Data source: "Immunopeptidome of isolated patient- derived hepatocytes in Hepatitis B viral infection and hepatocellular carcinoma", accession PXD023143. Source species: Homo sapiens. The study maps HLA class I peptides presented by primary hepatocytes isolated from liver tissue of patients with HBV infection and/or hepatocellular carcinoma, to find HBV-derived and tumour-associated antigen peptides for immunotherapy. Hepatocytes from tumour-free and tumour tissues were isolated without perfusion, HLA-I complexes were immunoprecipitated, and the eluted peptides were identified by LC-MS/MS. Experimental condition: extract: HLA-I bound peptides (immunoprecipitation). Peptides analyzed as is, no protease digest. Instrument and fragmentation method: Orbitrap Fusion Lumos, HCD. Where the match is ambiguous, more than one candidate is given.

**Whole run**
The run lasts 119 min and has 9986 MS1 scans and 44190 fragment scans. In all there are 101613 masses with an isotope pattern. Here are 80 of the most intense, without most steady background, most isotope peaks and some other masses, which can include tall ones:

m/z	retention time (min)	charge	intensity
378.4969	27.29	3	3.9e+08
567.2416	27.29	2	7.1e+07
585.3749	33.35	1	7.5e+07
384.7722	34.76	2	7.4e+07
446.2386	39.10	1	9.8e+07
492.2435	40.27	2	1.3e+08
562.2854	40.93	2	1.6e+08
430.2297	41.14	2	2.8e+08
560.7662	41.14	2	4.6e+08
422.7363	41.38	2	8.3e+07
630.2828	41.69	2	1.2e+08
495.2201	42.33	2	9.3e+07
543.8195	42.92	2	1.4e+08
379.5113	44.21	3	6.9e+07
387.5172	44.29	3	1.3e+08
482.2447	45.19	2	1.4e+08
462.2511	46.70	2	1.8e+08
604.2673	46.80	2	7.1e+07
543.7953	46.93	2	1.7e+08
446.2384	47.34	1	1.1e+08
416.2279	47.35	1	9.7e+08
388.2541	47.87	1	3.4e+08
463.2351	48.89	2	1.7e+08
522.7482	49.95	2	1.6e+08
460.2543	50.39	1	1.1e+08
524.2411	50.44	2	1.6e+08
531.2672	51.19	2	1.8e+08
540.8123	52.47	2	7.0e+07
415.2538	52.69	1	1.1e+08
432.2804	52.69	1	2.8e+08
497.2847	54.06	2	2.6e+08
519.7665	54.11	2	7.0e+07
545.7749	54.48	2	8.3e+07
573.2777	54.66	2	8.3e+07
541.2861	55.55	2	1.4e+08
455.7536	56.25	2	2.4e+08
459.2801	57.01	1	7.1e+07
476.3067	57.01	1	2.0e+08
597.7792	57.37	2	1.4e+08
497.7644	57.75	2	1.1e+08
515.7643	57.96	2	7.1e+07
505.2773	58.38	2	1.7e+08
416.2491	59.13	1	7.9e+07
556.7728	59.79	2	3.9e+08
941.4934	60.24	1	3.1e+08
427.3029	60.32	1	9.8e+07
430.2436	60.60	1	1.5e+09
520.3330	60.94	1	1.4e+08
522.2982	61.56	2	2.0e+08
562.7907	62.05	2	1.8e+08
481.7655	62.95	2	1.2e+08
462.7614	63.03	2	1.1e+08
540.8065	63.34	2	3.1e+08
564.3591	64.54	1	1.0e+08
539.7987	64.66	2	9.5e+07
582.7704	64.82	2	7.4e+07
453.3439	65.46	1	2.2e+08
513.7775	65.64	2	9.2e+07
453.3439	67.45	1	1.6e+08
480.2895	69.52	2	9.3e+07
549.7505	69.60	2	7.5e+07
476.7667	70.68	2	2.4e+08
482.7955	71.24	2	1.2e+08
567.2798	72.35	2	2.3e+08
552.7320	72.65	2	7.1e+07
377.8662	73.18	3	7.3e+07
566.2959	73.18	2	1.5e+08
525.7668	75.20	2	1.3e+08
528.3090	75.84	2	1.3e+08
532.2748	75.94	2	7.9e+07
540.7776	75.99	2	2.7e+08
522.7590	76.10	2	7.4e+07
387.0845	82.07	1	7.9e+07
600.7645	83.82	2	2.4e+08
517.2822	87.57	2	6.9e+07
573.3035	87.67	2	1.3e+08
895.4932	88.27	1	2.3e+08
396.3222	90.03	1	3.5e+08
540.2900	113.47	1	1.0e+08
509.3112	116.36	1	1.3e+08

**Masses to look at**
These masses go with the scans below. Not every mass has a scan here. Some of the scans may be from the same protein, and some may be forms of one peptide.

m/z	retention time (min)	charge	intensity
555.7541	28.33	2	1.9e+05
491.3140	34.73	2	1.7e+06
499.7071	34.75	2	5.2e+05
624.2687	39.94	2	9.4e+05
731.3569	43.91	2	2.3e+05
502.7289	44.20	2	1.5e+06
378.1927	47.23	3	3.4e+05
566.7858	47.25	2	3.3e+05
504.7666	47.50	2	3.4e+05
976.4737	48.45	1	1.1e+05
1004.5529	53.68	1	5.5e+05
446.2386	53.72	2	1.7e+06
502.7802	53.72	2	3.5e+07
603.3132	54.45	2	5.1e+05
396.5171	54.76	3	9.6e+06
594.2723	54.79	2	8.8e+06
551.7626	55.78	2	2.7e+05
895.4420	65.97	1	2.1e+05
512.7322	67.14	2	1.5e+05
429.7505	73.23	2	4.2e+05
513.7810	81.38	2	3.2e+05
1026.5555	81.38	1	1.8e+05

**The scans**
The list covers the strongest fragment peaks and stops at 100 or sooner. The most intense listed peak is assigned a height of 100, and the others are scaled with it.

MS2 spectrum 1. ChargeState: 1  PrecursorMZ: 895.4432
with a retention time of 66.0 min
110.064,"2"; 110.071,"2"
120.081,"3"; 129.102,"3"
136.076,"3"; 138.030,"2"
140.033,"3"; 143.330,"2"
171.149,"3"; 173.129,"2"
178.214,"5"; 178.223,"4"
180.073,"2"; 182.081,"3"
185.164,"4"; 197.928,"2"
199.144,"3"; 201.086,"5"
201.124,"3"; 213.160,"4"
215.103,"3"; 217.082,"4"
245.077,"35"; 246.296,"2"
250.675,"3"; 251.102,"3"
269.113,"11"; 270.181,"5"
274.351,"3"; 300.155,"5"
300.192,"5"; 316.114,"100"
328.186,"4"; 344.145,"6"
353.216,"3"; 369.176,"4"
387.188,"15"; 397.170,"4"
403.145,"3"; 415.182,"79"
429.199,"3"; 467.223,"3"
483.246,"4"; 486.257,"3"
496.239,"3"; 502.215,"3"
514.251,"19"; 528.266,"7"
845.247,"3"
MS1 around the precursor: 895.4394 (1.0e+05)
Suggested sequence: DEAVVLSY (0.99)
Protein: Cation-independent mannose-6-phosphate receptor (IGF2R, P11717)
Explained peaks: {"b3+": 316.114, "b4+": 415.182, "b2+": 245.077, "b5+": 514.251, "a4+": 387.188, "y2+": 269.113, "EAV internal": 300.155, "VLS internal": 300.192, "EA internal": 201.086, "AVV internal": 270.181, "a2+": 217.082, "VL-CO internal": 185.164, "b4-H2O+": 397.170, "VL internal": 213.160, "a5+": 486.257, "b5-H2O+": 496.239, "y2-H2O+": 251.102, "y1+": 182.081, "VV-CO internal": 171.149, "LS internal": 201.124, "VV internal": 199.144, "Imm-Y": 136.076, "LS-CO internal": 173.129}

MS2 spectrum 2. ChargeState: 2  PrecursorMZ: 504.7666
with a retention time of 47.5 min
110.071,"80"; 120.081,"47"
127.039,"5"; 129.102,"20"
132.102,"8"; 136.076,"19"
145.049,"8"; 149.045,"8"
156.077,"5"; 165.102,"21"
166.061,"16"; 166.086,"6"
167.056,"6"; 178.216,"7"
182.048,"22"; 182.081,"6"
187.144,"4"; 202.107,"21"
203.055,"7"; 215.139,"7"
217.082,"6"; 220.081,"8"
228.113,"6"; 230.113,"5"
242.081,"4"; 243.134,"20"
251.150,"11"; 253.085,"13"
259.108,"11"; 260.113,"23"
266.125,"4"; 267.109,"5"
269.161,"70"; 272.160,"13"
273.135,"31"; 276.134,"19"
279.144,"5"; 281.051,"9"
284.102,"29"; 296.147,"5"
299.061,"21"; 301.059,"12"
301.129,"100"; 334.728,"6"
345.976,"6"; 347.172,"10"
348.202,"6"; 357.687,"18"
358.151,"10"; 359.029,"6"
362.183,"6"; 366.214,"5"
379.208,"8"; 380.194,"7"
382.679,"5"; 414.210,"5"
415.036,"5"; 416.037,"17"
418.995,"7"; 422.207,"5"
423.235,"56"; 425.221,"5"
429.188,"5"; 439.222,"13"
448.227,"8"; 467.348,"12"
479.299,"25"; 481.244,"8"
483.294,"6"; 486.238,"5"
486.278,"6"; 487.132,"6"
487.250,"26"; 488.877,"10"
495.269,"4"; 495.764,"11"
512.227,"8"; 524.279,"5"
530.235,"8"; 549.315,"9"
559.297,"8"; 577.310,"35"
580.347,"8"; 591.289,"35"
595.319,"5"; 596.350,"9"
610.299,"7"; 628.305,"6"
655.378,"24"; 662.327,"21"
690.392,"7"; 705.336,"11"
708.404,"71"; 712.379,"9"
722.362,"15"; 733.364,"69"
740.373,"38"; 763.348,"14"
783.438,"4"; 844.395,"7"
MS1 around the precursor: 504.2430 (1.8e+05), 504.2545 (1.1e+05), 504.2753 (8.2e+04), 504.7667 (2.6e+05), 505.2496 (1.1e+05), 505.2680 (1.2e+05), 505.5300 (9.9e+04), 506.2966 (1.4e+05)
Suggested sequence: YHGATPLHL (0.99)
Protein: Ankyrin repeat domain-containing protein 27 (ANKRD27, Q96NW4)
Explained peaks: {"b2+": 301.129, "Imm-H": 110.071, "y7+": 708.404, "y2+": 269.161, "y8++": 423.235, "b7+": 740.373, "a2+": 273.135, "y4+": 479.299, "Imm-Y": 136.076, "b7-H2O+": 722.362, "b8++": 439.222, "y2-H2O+": 251.150, "p-H2O++": 495.764, "b3+": 358.151, "a7+": 712.379, "y5+": 580.347, "y1+": 132.102, "b5+": 530.235, "b5-H2O+": 512.227, "y7-H2O+": 690.392, "PLH internal": 348.202, "GAT internal": 230.113, "b4+": 429.188, "HGA internal": 266.125}

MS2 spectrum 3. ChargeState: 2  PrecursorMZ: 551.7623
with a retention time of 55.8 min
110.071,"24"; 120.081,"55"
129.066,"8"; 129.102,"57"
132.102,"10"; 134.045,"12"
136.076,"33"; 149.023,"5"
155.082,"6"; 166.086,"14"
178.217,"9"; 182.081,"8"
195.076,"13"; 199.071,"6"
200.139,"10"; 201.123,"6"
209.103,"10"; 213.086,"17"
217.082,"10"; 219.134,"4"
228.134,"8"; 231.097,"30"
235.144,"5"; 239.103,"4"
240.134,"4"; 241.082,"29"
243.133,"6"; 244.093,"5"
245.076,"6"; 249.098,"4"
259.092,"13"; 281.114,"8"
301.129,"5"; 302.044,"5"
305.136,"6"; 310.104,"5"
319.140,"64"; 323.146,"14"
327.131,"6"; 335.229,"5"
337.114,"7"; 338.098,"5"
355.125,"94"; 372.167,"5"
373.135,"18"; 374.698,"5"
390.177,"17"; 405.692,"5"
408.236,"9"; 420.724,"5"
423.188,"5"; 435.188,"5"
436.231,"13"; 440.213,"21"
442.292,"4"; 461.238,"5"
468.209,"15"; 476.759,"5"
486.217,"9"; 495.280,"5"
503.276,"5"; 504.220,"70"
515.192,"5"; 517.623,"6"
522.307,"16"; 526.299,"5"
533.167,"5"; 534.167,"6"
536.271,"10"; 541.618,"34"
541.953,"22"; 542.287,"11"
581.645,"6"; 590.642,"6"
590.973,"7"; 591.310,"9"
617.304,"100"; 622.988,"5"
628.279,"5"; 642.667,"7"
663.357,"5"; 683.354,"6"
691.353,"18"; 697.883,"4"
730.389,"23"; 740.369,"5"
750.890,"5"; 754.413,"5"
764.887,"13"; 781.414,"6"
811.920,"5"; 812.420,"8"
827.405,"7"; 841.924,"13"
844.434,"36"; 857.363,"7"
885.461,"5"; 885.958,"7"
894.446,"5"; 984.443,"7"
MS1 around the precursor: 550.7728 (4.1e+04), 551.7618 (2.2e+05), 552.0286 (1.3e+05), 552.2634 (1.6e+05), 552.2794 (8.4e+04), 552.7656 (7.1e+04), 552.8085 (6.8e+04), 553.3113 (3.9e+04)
Suggested sequence: EENLLNAHY (0.99)
Protein: Zinc finger protein 407 (ZNF407, Q9C0G0)
Explained peaks: {"y5+": 617.304, "b3-H2O+": 355.125, "y4+": 504.220, "y2+": 319.140, "y7+": 844.434, "Imm-Y": 136.076, "a2+": 231.097, "b2-H2O+": 241.082, "Imm-H": 110.071, "y6+": 730.389, "b3+": 373.135, "y3+": 390.177, "b4-H2O+": 468.209, "NAH internal": 323.146, "LNAH internal": 436.231, "b2+": 259.092, "AH internal": 209.103, "NL-CO internal": 200.139, "b4+": 486.217, "y1+": 182.081, "NL internal": 228.134, "y7-NH3+": 827.405, "y3-H2O+": 372.167, "y2-H2O+": 301.129, "EN internal": 244.093}

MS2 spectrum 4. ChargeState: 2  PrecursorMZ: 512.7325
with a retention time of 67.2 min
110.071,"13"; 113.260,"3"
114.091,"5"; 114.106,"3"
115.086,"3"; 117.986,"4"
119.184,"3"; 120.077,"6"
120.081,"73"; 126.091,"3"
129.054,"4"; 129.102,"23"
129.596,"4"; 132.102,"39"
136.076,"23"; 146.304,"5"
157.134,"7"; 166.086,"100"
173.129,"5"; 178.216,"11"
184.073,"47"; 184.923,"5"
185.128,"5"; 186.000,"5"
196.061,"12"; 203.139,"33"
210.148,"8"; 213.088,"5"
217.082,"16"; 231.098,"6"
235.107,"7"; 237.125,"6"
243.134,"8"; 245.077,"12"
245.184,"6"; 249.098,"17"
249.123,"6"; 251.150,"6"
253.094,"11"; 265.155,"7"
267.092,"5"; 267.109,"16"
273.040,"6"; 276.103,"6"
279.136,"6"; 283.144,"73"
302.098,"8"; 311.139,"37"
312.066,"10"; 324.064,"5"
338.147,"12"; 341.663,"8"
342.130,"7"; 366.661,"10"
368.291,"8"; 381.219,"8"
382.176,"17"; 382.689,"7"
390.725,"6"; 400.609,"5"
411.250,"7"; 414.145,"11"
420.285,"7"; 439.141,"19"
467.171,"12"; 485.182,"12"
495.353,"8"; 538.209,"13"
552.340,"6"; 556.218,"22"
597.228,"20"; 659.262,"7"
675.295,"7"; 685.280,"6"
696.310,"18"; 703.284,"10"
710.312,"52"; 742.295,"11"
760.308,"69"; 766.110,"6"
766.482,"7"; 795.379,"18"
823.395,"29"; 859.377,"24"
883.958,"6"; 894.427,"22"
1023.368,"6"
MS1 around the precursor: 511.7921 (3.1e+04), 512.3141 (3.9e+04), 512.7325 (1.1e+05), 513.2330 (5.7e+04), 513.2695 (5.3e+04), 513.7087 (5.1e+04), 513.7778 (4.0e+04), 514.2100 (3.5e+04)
Suggested sequence: EHM[Oxidation]AAFGVF (0.99)
Protein: Dolichyl-diphosphooligosaccharide--protein glycosyltransferase subunit STT3A (STT3A, P46977)
Explained peaks: {"y1+": 166.086, "Imm-F": 120.081, "b7+": 760.308, "b8+": 859.377, "b5+": 556.218, "b7-CH4SO+": 696.310, "b8-CH4SO+": 795.379, "b2-H2O+": 249.098, "b2+": 267.109, "Imm-H": 110.071, "b5-H2O+": 538.209, "b4+": 485.182, "b4-H2O+": 467.171, "b7-H2O+": 742.295, "b3+": 414.145, "b6+": 703.284, "y2+": 265.155, "a6+": 675.295, "b6-H2O+": 685.280}
Another precursor seems to contribute: DESHQILAL (2+), giving y1+ 132.102, y2+ 203.139, b2+ 245.077, b5+ 597.228, b6+ 710.312, b7+ 823.395, b8+ 894.427

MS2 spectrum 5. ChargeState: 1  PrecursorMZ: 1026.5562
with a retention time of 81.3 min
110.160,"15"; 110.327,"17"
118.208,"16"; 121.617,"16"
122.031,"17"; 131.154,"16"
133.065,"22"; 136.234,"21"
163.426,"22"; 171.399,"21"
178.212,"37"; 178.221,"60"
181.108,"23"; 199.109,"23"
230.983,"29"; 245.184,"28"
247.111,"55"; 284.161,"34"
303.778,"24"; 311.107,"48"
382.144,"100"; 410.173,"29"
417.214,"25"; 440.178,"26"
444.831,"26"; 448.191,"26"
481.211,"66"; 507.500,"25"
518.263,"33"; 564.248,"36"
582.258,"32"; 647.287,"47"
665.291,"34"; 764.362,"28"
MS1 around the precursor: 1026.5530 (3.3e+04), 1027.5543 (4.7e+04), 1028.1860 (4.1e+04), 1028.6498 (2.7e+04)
Suggested sequence: AYM[Oxidation]VTTVLL (0.95)
Protein: Cytochrome P450 20A1 (CYP20A1, Q6UW02)
Explained peaks: {"b3+": 382.144, "b4+": 481.211, "b5-H2O+": 564.248, "b6-H2O+": 665.291, "b5-CH4SO+": 518.263, "b5+": 582.258, "YM[Oxidation]V internal": 410.173, "b7-H2O+": 764.362, "y2+": 245.184, "b4-CH4SO+": 417.214}

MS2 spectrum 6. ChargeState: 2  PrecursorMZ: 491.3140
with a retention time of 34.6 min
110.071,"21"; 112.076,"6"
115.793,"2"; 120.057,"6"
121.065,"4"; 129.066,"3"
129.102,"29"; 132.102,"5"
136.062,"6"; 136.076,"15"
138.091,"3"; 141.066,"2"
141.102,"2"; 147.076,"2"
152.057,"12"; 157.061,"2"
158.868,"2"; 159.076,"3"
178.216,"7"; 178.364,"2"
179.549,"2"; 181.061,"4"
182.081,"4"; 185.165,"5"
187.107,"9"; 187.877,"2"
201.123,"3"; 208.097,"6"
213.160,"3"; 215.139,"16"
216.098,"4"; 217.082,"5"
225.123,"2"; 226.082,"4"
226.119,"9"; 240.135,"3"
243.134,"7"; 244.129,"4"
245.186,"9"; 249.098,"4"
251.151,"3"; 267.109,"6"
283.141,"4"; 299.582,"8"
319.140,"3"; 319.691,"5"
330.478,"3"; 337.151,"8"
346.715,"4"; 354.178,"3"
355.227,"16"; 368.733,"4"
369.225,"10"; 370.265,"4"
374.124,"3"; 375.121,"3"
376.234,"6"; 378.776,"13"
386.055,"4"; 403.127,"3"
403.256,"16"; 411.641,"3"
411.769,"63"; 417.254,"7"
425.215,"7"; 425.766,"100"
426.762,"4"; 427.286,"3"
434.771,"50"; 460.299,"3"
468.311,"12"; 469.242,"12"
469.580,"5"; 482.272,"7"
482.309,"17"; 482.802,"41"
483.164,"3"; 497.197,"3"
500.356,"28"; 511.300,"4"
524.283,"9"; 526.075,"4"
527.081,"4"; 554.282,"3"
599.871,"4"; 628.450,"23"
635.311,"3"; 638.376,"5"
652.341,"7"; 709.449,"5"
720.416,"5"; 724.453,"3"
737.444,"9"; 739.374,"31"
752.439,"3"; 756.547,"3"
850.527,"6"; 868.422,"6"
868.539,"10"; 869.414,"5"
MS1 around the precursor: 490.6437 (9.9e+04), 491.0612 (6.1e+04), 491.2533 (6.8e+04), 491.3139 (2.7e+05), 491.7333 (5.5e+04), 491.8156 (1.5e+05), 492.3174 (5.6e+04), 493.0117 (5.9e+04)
Suggested sequence: [Gln->pyro-Glu]-QNKKRVLL (0.99)
Protein: Small ribosomal subunit protein uS17 (RPS11, P62280)
Explained peaks: {"b7++": 425.766, "p-NH3++": 482.802, "y4+": 500.356, "y5+": 628.450, "p-H2O++": 482.309, "y6++": 378.776, "b6++": 369.225, "y2+": 245.186, "b6+": 737.444, "b3-NH3+": 337.151, "b7-NH3++": 417.254, "b4+": 482.272, "b7+": 850.527, "b5++": 319.691, "b5+": 638.376, "y1+": 132.102, "b6-NH3+": 720.416, "a6+": 709.449, "y6-NH3++": 370.265, "b2+": 226.082, "y7-NH3++": 427.286, "y6+": 756.547, "b3+": 354.178}

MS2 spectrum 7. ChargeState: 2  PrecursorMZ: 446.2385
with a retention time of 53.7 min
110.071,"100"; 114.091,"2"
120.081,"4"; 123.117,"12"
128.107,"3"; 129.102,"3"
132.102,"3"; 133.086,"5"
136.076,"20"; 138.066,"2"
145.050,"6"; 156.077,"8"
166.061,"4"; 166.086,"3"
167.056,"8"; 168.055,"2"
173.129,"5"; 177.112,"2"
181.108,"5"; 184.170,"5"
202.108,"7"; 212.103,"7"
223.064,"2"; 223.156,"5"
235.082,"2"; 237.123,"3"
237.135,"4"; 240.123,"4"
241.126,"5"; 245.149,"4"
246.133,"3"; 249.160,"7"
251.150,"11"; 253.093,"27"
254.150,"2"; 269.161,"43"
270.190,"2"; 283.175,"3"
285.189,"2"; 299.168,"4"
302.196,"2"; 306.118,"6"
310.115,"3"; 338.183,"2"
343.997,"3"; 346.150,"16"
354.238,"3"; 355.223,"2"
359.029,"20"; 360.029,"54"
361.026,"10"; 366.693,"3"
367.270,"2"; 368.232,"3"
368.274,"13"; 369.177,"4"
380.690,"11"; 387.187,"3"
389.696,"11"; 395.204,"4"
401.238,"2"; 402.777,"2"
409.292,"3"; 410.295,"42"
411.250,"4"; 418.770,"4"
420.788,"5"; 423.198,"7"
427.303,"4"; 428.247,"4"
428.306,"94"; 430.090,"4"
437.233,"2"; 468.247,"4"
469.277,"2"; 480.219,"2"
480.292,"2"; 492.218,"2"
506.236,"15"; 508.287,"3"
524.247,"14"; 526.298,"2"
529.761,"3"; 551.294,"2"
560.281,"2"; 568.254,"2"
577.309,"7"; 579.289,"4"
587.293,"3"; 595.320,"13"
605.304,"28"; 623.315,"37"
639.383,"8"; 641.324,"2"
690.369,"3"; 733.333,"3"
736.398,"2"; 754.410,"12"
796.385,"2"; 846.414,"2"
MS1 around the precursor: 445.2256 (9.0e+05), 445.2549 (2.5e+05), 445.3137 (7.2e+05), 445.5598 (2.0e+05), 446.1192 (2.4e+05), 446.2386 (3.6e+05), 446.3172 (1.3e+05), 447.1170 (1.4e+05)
Suggested sequence: HDGLTVHL (0.99)
Protein: Ubiquilin-1 (UBQLN1, Q9UMX0) (or a close relative)
Explained peaks: {"Imm-H": 110.071, "y2+": 269.161, "b6+": 623.315, "b6-H2O+": 605.304, "b2+": 253.093, "b5-H2O+": 506.236, "b5+": 524.247, "a6+": 595.320, "y7+": 754.410, "b7++": 380.690, "y2-H2O+": 251.150, "y6+": 639.383, "b4++": 212.103, "b4+": 423.198, "a4+": 395.204, "y3+": 368.232, "DGLT internal": 387.187, "y1+": 132.102, "b3+": 310.115, "p-H2O++": 437.233, "b2-H2O+": 235.082, "y4+": 469.277, "y1-H2O+": 114.091, "y7-H2O+": 736.398, "TVH internal": 338.183}

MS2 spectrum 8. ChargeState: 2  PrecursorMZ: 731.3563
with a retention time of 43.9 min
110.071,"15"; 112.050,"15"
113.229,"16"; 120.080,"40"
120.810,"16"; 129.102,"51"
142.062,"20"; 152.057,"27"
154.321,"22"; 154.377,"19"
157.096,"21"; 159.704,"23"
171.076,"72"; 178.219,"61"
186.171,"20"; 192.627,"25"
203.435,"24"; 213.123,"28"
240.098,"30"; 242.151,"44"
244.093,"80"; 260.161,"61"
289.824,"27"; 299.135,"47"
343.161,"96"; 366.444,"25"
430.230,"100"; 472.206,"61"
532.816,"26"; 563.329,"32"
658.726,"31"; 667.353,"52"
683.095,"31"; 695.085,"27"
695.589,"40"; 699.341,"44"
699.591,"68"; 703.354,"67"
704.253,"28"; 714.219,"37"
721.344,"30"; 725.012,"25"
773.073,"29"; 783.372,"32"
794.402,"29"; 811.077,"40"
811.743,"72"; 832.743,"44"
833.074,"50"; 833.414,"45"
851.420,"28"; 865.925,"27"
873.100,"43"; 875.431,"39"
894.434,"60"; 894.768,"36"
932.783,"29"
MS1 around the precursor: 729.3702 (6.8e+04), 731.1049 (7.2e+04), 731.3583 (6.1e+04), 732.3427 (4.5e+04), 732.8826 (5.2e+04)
Suggested sequence: not identified

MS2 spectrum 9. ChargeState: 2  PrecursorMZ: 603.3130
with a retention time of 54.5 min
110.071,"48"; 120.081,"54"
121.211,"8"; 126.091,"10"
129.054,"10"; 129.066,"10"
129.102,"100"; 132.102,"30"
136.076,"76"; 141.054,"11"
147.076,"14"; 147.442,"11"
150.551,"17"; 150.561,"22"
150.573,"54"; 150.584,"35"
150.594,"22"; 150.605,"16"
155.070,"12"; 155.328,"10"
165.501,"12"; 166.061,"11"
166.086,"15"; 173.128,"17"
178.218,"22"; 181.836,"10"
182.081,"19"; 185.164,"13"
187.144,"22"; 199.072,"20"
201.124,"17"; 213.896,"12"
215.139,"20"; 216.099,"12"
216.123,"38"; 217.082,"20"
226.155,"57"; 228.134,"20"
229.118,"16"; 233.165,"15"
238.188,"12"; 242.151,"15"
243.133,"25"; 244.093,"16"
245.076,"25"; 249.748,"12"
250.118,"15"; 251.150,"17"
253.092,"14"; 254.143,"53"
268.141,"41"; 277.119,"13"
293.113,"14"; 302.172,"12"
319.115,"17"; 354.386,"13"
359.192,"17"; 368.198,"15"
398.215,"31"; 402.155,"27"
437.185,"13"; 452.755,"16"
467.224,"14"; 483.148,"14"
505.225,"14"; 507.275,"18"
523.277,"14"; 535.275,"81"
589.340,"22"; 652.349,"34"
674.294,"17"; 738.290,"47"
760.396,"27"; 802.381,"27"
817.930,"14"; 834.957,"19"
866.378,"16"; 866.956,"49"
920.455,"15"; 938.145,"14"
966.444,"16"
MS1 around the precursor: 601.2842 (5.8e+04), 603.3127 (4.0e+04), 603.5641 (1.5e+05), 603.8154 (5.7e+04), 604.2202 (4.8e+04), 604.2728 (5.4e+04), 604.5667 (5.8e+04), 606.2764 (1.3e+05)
Suggested sequence: unassigned

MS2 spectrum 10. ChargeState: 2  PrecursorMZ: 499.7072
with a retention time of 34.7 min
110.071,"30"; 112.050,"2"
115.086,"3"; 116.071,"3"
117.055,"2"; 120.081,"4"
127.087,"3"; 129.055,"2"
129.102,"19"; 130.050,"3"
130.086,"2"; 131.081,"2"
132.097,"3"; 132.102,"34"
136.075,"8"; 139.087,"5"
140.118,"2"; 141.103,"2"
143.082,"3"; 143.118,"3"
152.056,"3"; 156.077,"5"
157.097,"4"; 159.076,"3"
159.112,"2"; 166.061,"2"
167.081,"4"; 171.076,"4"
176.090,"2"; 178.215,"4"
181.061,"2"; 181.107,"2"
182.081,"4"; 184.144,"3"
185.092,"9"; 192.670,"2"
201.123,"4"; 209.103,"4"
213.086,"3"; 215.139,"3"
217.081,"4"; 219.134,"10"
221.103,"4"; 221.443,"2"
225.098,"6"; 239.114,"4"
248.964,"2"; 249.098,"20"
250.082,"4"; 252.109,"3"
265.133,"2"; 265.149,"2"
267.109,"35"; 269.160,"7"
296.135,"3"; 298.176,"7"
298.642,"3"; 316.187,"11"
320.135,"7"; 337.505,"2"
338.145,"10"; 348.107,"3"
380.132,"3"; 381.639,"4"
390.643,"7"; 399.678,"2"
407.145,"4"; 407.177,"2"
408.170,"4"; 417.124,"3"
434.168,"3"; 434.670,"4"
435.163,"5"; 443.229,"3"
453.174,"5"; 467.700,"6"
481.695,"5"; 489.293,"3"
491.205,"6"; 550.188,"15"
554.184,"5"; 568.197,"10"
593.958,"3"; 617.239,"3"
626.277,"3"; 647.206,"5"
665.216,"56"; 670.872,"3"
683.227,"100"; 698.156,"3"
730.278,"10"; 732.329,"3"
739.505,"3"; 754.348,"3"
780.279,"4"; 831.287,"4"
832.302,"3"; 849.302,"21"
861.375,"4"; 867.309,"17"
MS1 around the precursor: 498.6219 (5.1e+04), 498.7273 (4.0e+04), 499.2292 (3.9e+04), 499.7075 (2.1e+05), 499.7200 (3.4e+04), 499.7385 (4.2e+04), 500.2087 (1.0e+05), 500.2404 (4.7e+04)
Suggested sequence: EHADDDPSL (0.99)
Protein: Lysine-specific demethylase 2B (KDM2B, Q8NHM5)
Explained peaks: {"b6+": 683.227, "b6-H2O+": 665.216, "b2+": 267.109, "y1+": 132.102, "Imm-H": 110.071, "b8-H2O+": 849.302, "b2-H2O+": 249.098, "b8+": 867.309, "b5-H2O+": 550.188, "y3+": 316.187, "b5+": 568.197, "y2+": 219.134, "b3+": 338.145, "PS internal": 185.092, "y3-H2O+": 298.176, "b7++": 390.643, "b3-H2O+": 320.135, "b4-H2O+": 435.163, "b4+": 453.174, "PS-H2O internal": 167.081, "b7-H2O++": 381.639, "y2-H2O+": 201.123, "PS-CO internal": 157.097, "HA internal": 209.103, "a2+": 239.114, "b7+": 780.279, "DP internal": 213.086, "ADDD internal": 417.124, "HA-CO internal": 181.107}

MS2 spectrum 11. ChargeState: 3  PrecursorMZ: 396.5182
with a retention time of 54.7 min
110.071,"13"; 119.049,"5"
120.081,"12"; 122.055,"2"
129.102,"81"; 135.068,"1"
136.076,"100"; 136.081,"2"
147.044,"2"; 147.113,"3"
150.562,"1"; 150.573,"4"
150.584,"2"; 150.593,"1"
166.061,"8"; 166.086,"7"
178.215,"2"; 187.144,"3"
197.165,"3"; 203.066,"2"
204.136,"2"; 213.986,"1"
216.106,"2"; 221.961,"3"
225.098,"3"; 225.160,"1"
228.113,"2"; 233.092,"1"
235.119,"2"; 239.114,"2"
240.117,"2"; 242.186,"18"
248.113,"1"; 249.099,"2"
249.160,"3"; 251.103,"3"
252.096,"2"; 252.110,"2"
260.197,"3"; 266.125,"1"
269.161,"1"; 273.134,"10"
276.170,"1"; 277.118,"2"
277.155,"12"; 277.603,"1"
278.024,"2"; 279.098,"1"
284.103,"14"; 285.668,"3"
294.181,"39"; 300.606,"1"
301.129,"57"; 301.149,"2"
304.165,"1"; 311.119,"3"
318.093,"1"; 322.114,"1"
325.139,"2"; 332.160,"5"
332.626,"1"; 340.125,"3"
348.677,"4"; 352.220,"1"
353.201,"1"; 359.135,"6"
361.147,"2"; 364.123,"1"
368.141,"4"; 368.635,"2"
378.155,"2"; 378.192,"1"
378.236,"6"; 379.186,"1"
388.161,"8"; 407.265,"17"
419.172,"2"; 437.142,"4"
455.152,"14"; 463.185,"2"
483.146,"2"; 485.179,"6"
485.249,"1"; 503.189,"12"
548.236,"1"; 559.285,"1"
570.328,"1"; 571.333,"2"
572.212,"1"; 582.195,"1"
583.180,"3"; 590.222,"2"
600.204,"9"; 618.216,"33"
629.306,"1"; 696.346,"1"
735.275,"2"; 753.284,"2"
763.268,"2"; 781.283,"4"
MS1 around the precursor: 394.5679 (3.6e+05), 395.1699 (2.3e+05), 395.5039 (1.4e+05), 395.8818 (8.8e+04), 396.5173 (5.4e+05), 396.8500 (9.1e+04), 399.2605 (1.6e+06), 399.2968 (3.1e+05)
Suggested sequence: YHSDDYIKF (0.99)
Protein: Histone deacetylase 1 (HDAC1, Q13547)
Explained peaks: {"Imm-Y": 136.076, "b2+": 301.129, "y2+": 294.181, "b5+": 618.216, "IK internal": 242.186, "y3+": 407.265, "HSDD internal": 455.152, "Imm-H": 110.071, "Imm-F": 120.081, "y2-NH3+": 277.155, "b4+": 503.189, "a2+": 273.134, "b5-H2O+": 600.204, "b3+": 388.161, "y1+": 166.086, "b4-H2O+": 485.179, "b6+": 781.283, "DY-CO internal": 251.103, "HSD internal": 340.125, "HS internal": 225.098, "y4++": 285.668, "a6+": 753.284, "b6-H2O+": 763.268, "a5+": 590.222, "SD internal": 203.066, "y3++": 204.136, "b4++": 252.096, "DY internal": 279.098, "y4+": 570.328, "SDD internal": 318.093, "HSD-H2O internal": 322.114, "y2-H2O+": 276.170, "b5-H2O++": 300.606}

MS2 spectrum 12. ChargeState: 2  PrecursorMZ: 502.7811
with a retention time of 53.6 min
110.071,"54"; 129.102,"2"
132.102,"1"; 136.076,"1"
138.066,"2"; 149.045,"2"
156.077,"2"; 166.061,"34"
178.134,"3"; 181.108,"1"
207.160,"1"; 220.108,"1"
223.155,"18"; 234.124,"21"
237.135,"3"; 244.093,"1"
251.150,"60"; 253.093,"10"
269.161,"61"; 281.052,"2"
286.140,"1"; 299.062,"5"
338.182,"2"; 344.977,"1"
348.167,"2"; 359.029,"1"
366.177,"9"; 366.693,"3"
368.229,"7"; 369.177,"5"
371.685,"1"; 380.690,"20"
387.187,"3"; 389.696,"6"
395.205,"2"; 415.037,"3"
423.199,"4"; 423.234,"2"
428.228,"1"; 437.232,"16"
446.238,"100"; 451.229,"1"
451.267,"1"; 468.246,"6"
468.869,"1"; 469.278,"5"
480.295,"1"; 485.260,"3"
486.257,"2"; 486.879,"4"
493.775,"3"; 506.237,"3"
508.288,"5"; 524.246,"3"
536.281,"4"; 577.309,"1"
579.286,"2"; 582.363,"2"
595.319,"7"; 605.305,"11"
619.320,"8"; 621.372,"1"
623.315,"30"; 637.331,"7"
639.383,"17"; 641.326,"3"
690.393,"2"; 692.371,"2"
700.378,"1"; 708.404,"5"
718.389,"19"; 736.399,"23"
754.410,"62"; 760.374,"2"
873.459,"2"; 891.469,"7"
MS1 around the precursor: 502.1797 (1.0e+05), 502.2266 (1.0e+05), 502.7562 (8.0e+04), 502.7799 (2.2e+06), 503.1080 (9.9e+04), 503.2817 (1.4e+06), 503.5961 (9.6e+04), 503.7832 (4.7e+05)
Relative to scan 7, this peptide measures about 113.09 Da heavier. Shared peaks include scan 7's y1+, y2+, y3+, y4+, y6+ and y7+. Shifted by that mass: that scan's b2+ to 366.177 (b3+ here), b3+ to 423.199 (b4+ here), b4+ to 536.281 (b5+ here), b5+ to 637.331 (b6+ here), b6+ to 736.399 (b7+ here).
Suggested sequence: IHDGLTVHL (0.99)
Protein: Ubiquilin-1 (UBQLN1, Q9UMX0) (or a close relative)
Explained peaks: {"y8++": 446.238, "y7+": 754.410, "y2+": 269.161, "b2+": 251.150, "Imm-H": 110.071, "b7+": 736.399, "b7-H2O+": 718.389, "a2+": 223.155, "y6+": 639.383, "b8++": 437.232, "HD internal": 253.093, "b3+": 366.177, "b6-H2O+": 619.320, "y3+": 368.229, "y8+": 891.469, "b6+": 637.331, "y4+": 469.278, "a5+": 508.288, "a7+": 708.404, "b4+": 423.199, "b5+": 536.281, "p-H2O++": 493.775, "DGLT internal": 387.187, "VH internal": 237.135, "b8+": 873.459, "b3-H2O+": 348.167, "y5+": 582.363, "a3+": 338.182, "a4+": 395.205, "b8-H2O++": 428.228, "DGL internal": 286.140, "y1+": 132.102, "y6-H2O+": 621.372, "y4-H2O+": 451.267}

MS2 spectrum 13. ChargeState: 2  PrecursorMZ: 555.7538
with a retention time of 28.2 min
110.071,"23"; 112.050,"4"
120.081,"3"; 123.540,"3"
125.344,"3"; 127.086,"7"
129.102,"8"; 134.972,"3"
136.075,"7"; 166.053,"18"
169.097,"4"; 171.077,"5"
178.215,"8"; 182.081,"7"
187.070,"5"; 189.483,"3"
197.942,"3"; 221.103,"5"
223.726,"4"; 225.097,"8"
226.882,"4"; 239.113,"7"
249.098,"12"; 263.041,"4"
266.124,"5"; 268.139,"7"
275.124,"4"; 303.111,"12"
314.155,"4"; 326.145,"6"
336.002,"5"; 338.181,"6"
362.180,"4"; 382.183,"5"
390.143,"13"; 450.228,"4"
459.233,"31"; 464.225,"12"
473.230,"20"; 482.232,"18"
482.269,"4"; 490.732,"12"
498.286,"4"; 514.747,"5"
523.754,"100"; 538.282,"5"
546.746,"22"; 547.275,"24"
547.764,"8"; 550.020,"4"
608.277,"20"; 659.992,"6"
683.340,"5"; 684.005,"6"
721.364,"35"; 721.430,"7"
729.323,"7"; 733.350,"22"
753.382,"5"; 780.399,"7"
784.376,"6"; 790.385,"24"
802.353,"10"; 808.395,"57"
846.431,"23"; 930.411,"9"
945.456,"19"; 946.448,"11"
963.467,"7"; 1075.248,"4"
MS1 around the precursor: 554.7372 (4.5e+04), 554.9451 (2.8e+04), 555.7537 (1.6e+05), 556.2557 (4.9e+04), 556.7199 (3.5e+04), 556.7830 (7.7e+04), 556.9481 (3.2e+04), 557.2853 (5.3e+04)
Suggested sequence: [Gln->pyro-Glu]-QRNPEISHM[Oxidation] (0.99)
Protein: Ubiquilin-1 (UBQLN1, Q9UMX0)
Explained peaks: {"p-CH4SO++": 523.754, "b7+": 808.395, "b6+": 721.364, "b7-H2O+": 790.385, "Imm-H": 110.071, "p-H2O++": 546.746, "b8++": 473.230, "b5+": 608.277, "b8+": 945.456, "y1+": 166.053, "y3+": 390.143, "b8-H2O++": 464.225, "y2+": 303.111, "y2-CH4SO+": 239.113, "y6+": 729.323, "a7+": 780.399, "b2+": 268.139, "ISH internal": 338.181, "y3-CH4SO+": 326.145, "b3+": 382.183}

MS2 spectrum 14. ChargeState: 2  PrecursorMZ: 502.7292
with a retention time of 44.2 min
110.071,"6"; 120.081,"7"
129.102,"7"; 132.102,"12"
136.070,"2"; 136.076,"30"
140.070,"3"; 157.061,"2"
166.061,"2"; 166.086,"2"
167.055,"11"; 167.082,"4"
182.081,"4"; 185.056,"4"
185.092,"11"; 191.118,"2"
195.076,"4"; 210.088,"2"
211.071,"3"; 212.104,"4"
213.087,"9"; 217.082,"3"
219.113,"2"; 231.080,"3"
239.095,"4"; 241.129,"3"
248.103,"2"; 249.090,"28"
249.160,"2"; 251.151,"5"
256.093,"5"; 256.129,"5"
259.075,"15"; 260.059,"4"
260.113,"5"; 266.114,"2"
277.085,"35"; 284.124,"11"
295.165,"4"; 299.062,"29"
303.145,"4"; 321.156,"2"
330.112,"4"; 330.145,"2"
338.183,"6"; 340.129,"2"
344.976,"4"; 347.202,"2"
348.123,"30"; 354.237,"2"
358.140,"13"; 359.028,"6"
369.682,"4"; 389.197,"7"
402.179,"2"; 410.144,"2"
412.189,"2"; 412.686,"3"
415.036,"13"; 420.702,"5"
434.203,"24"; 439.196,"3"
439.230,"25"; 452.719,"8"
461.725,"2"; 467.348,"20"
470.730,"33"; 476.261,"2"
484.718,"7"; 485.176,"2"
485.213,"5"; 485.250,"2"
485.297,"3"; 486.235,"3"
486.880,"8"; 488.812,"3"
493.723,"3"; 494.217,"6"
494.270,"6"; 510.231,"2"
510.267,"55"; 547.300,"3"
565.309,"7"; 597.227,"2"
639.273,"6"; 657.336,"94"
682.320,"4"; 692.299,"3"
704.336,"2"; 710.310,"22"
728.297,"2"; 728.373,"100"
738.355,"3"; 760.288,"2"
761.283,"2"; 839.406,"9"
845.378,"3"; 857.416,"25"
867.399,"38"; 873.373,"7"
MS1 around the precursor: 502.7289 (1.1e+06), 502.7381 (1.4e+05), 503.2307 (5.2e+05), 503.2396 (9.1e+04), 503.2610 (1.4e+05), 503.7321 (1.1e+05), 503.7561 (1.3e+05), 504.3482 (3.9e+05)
Suggested sequence: M[Oxidation]EAFATRY (0.99)
Protein: Cytohesin-4 (CYTH4, Q9UIA0)
Explained peaks: {"y6+": 728.373, "y5+": 657.336, "y4+": 510.267, "b2+": 277.085, "p-CH4SO++": 470.730, "b3+": 348.123, "Imm-Y": 136.076, "a2+": 249.090, "y7+": 857.416, "y3+": 439.230, "b2-H2O+": 259.075, "b3-CH4SO+": 284.124, "b2-CH4SO+": 213.087, "y7-H2O+": 839.406, "Imm-F": 120.081, "p-NH3++": 494.217, "y2+": 338.183, "y7-NH3++": 420.702, "y1+": 182.081, "b3-H2O+": 330.112, "p-H2O++": 493.723, "FATR internal": 476.261, "AF-CO internal": 191.118, "y2-NH3+": 321.156, "b7++": 412.189, "AF internal": 219.113}

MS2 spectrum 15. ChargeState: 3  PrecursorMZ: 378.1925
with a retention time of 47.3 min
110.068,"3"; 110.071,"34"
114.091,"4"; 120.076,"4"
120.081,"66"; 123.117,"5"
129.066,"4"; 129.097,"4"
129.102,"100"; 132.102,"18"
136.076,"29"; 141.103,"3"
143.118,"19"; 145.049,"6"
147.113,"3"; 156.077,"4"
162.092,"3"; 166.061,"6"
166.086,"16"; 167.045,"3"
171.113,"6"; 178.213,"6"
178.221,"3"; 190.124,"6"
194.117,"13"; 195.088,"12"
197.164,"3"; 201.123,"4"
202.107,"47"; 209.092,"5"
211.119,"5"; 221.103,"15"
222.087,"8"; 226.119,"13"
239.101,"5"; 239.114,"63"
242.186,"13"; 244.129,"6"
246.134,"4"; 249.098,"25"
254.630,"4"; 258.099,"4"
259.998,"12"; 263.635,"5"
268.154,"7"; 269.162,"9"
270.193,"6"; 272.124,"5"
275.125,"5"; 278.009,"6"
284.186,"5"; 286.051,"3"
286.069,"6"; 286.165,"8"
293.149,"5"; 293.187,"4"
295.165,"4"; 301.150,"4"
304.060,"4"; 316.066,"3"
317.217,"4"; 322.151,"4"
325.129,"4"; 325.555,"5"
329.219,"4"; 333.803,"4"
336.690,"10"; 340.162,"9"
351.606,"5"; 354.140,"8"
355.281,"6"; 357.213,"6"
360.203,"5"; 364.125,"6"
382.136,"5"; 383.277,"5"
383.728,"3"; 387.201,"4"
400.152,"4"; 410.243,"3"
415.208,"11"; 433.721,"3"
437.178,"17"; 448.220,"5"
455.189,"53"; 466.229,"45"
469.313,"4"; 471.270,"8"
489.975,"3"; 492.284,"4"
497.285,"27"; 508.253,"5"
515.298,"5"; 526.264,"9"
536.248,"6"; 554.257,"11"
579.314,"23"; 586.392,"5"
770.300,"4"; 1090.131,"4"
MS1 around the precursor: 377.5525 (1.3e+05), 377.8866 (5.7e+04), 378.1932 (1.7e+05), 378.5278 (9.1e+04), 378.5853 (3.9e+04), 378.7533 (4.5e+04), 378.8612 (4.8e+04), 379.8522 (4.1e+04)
Suggested sequence: THTDVLKDGF (0.99)
Protein: Nucleolar protein 6 (NOL6, Q9H6R4)
Explained peaks: {"Imm-F": 120.081, "b2+": 239.114, "b4+": 455.189, "y4+": 466.229, "Imm-H": 110.071, "y5+": 579.314, "b4-H2O+": 437.178, "y1+": 166.086, "b2-H2O+": 221.103, "b5+": 554.257, "a5+": 526.264, "b3+": 340.162, "HTD internal": 354.140, "b5-H2O+": 536.248, "LKD internal": 357.213, "a2+": 211.119, "y4-H2O+": 448.220, "b3-H2O+": 322.151, "KDG internal": 301.150}

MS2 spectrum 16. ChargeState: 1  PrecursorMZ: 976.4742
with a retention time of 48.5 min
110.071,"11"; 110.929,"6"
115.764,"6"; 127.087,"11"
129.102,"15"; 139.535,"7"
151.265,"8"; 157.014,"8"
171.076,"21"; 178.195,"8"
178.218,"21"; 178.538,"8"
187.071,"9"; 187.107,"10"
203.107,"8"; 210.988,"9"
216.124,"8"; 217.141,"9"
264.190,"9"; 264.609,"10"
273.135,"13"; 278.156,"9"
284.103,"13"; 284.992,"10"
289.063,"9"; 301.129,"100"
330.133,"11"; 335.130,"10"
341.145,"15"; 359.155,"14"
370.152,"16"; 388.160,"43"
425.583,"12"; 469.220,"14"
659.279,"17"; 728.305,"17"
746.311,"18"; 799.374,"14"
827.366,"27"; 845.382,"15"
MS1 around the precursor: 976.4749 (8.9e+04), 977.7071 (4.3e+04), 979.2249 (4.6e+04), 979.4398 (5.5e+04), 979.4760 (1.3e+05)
Suggested sequence: YHSVGDSVL (0.99)
Protein: Cation-independent mannose-6-phosphate receptor (IGF2R, P11717)
Explained peaks: {"b2+": 301.129, "b3+": 388.160, "b8-H2O+": 827.366, "b7+": 746.311, "b6+": 659.279, "b7-H2O+": 728.305, "b8+": 845.382, "SVGD internal": 359.155, "b4-H2O+": 469.220, "a2+": 273.135, "Imm-H": 110.071, "SV internal": 187.107}

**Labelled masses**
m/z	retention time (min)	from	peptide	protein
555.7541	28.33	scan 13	[Gln->pyro-Glu]-QRNPEISHM[Oxidation]	UBQLN1
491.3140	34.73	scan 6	[Gln->pyro-Glu]-QNKKRVLL	RPS11
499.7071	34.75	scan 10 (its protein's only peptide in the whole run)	EHADDDPSL	KDM2B (rests on one peptide)
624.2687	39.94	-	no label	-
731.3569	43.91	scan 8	no label	-
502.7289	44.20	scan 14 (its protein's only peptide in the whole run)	M[Oxidation]EAFATRY	CYTH4 (rests on one peptide)
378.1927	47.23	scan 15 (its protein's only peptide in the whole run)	THTDVLKDGF	NOL6 (rests on one peptide)
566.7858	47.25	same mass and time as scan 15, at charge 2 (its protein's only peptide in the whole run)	THTDVLKDGF	NOL6 (rests on one peptide)
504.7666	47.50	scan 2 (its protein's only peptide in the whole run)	YHGATPLHL	ANKRD27 (rests on one peptide)
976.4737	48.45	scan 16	YHSVGDSVL	IGF2R
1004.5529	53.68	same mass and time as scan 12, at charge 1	IHDGLTVHL	UBQLN1 (or a close relative)
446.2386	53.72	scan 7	HDGLTVHL	UBQLN1 (or a close relative)
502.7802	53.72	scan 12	IHDGLTVHL	UBQLN1 (or a close relative)
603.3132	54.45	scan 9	no label	-
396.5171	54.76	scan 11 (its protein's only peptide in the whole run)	YHSDDYIKF	HDAC1 (rests on one peptide)
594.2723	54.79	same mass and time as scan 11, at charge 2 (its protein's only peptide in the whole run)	YHSDDYIKF	HDAC1 (rests on one peptide)
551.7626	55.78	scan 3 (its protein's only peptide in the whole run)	EENLLNAHY	ZNF407 (rests on one peptide)
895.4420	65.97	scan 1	DEAVVLSY	IGF2R
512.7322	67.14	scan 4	EHM[Oxidation]AAFGVF	STT3A
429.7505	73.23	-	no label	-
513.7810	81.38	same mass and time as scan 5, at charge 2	AYM[Oxidation]VTTVLL	CYP20A1
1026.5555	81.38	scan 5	AYM[Oxidation]VTTVLL	CYP20A1

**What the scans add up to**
- Scans 1 and 16: 2 peptides of Cation-independent mannose-6-phosphate receptor (IGF2R, P11717). These scans cover residues 93-101 and 1880-1887 of its 2491 residues.
- Scans 7, 12 and 13: 3 peptides of Ubiquilin-1 (UBQLN1, Q9UMX0). These scans cover residues 96-104 and 220-228 of its 589 residues. 2 of the peptides could also come from a close relative.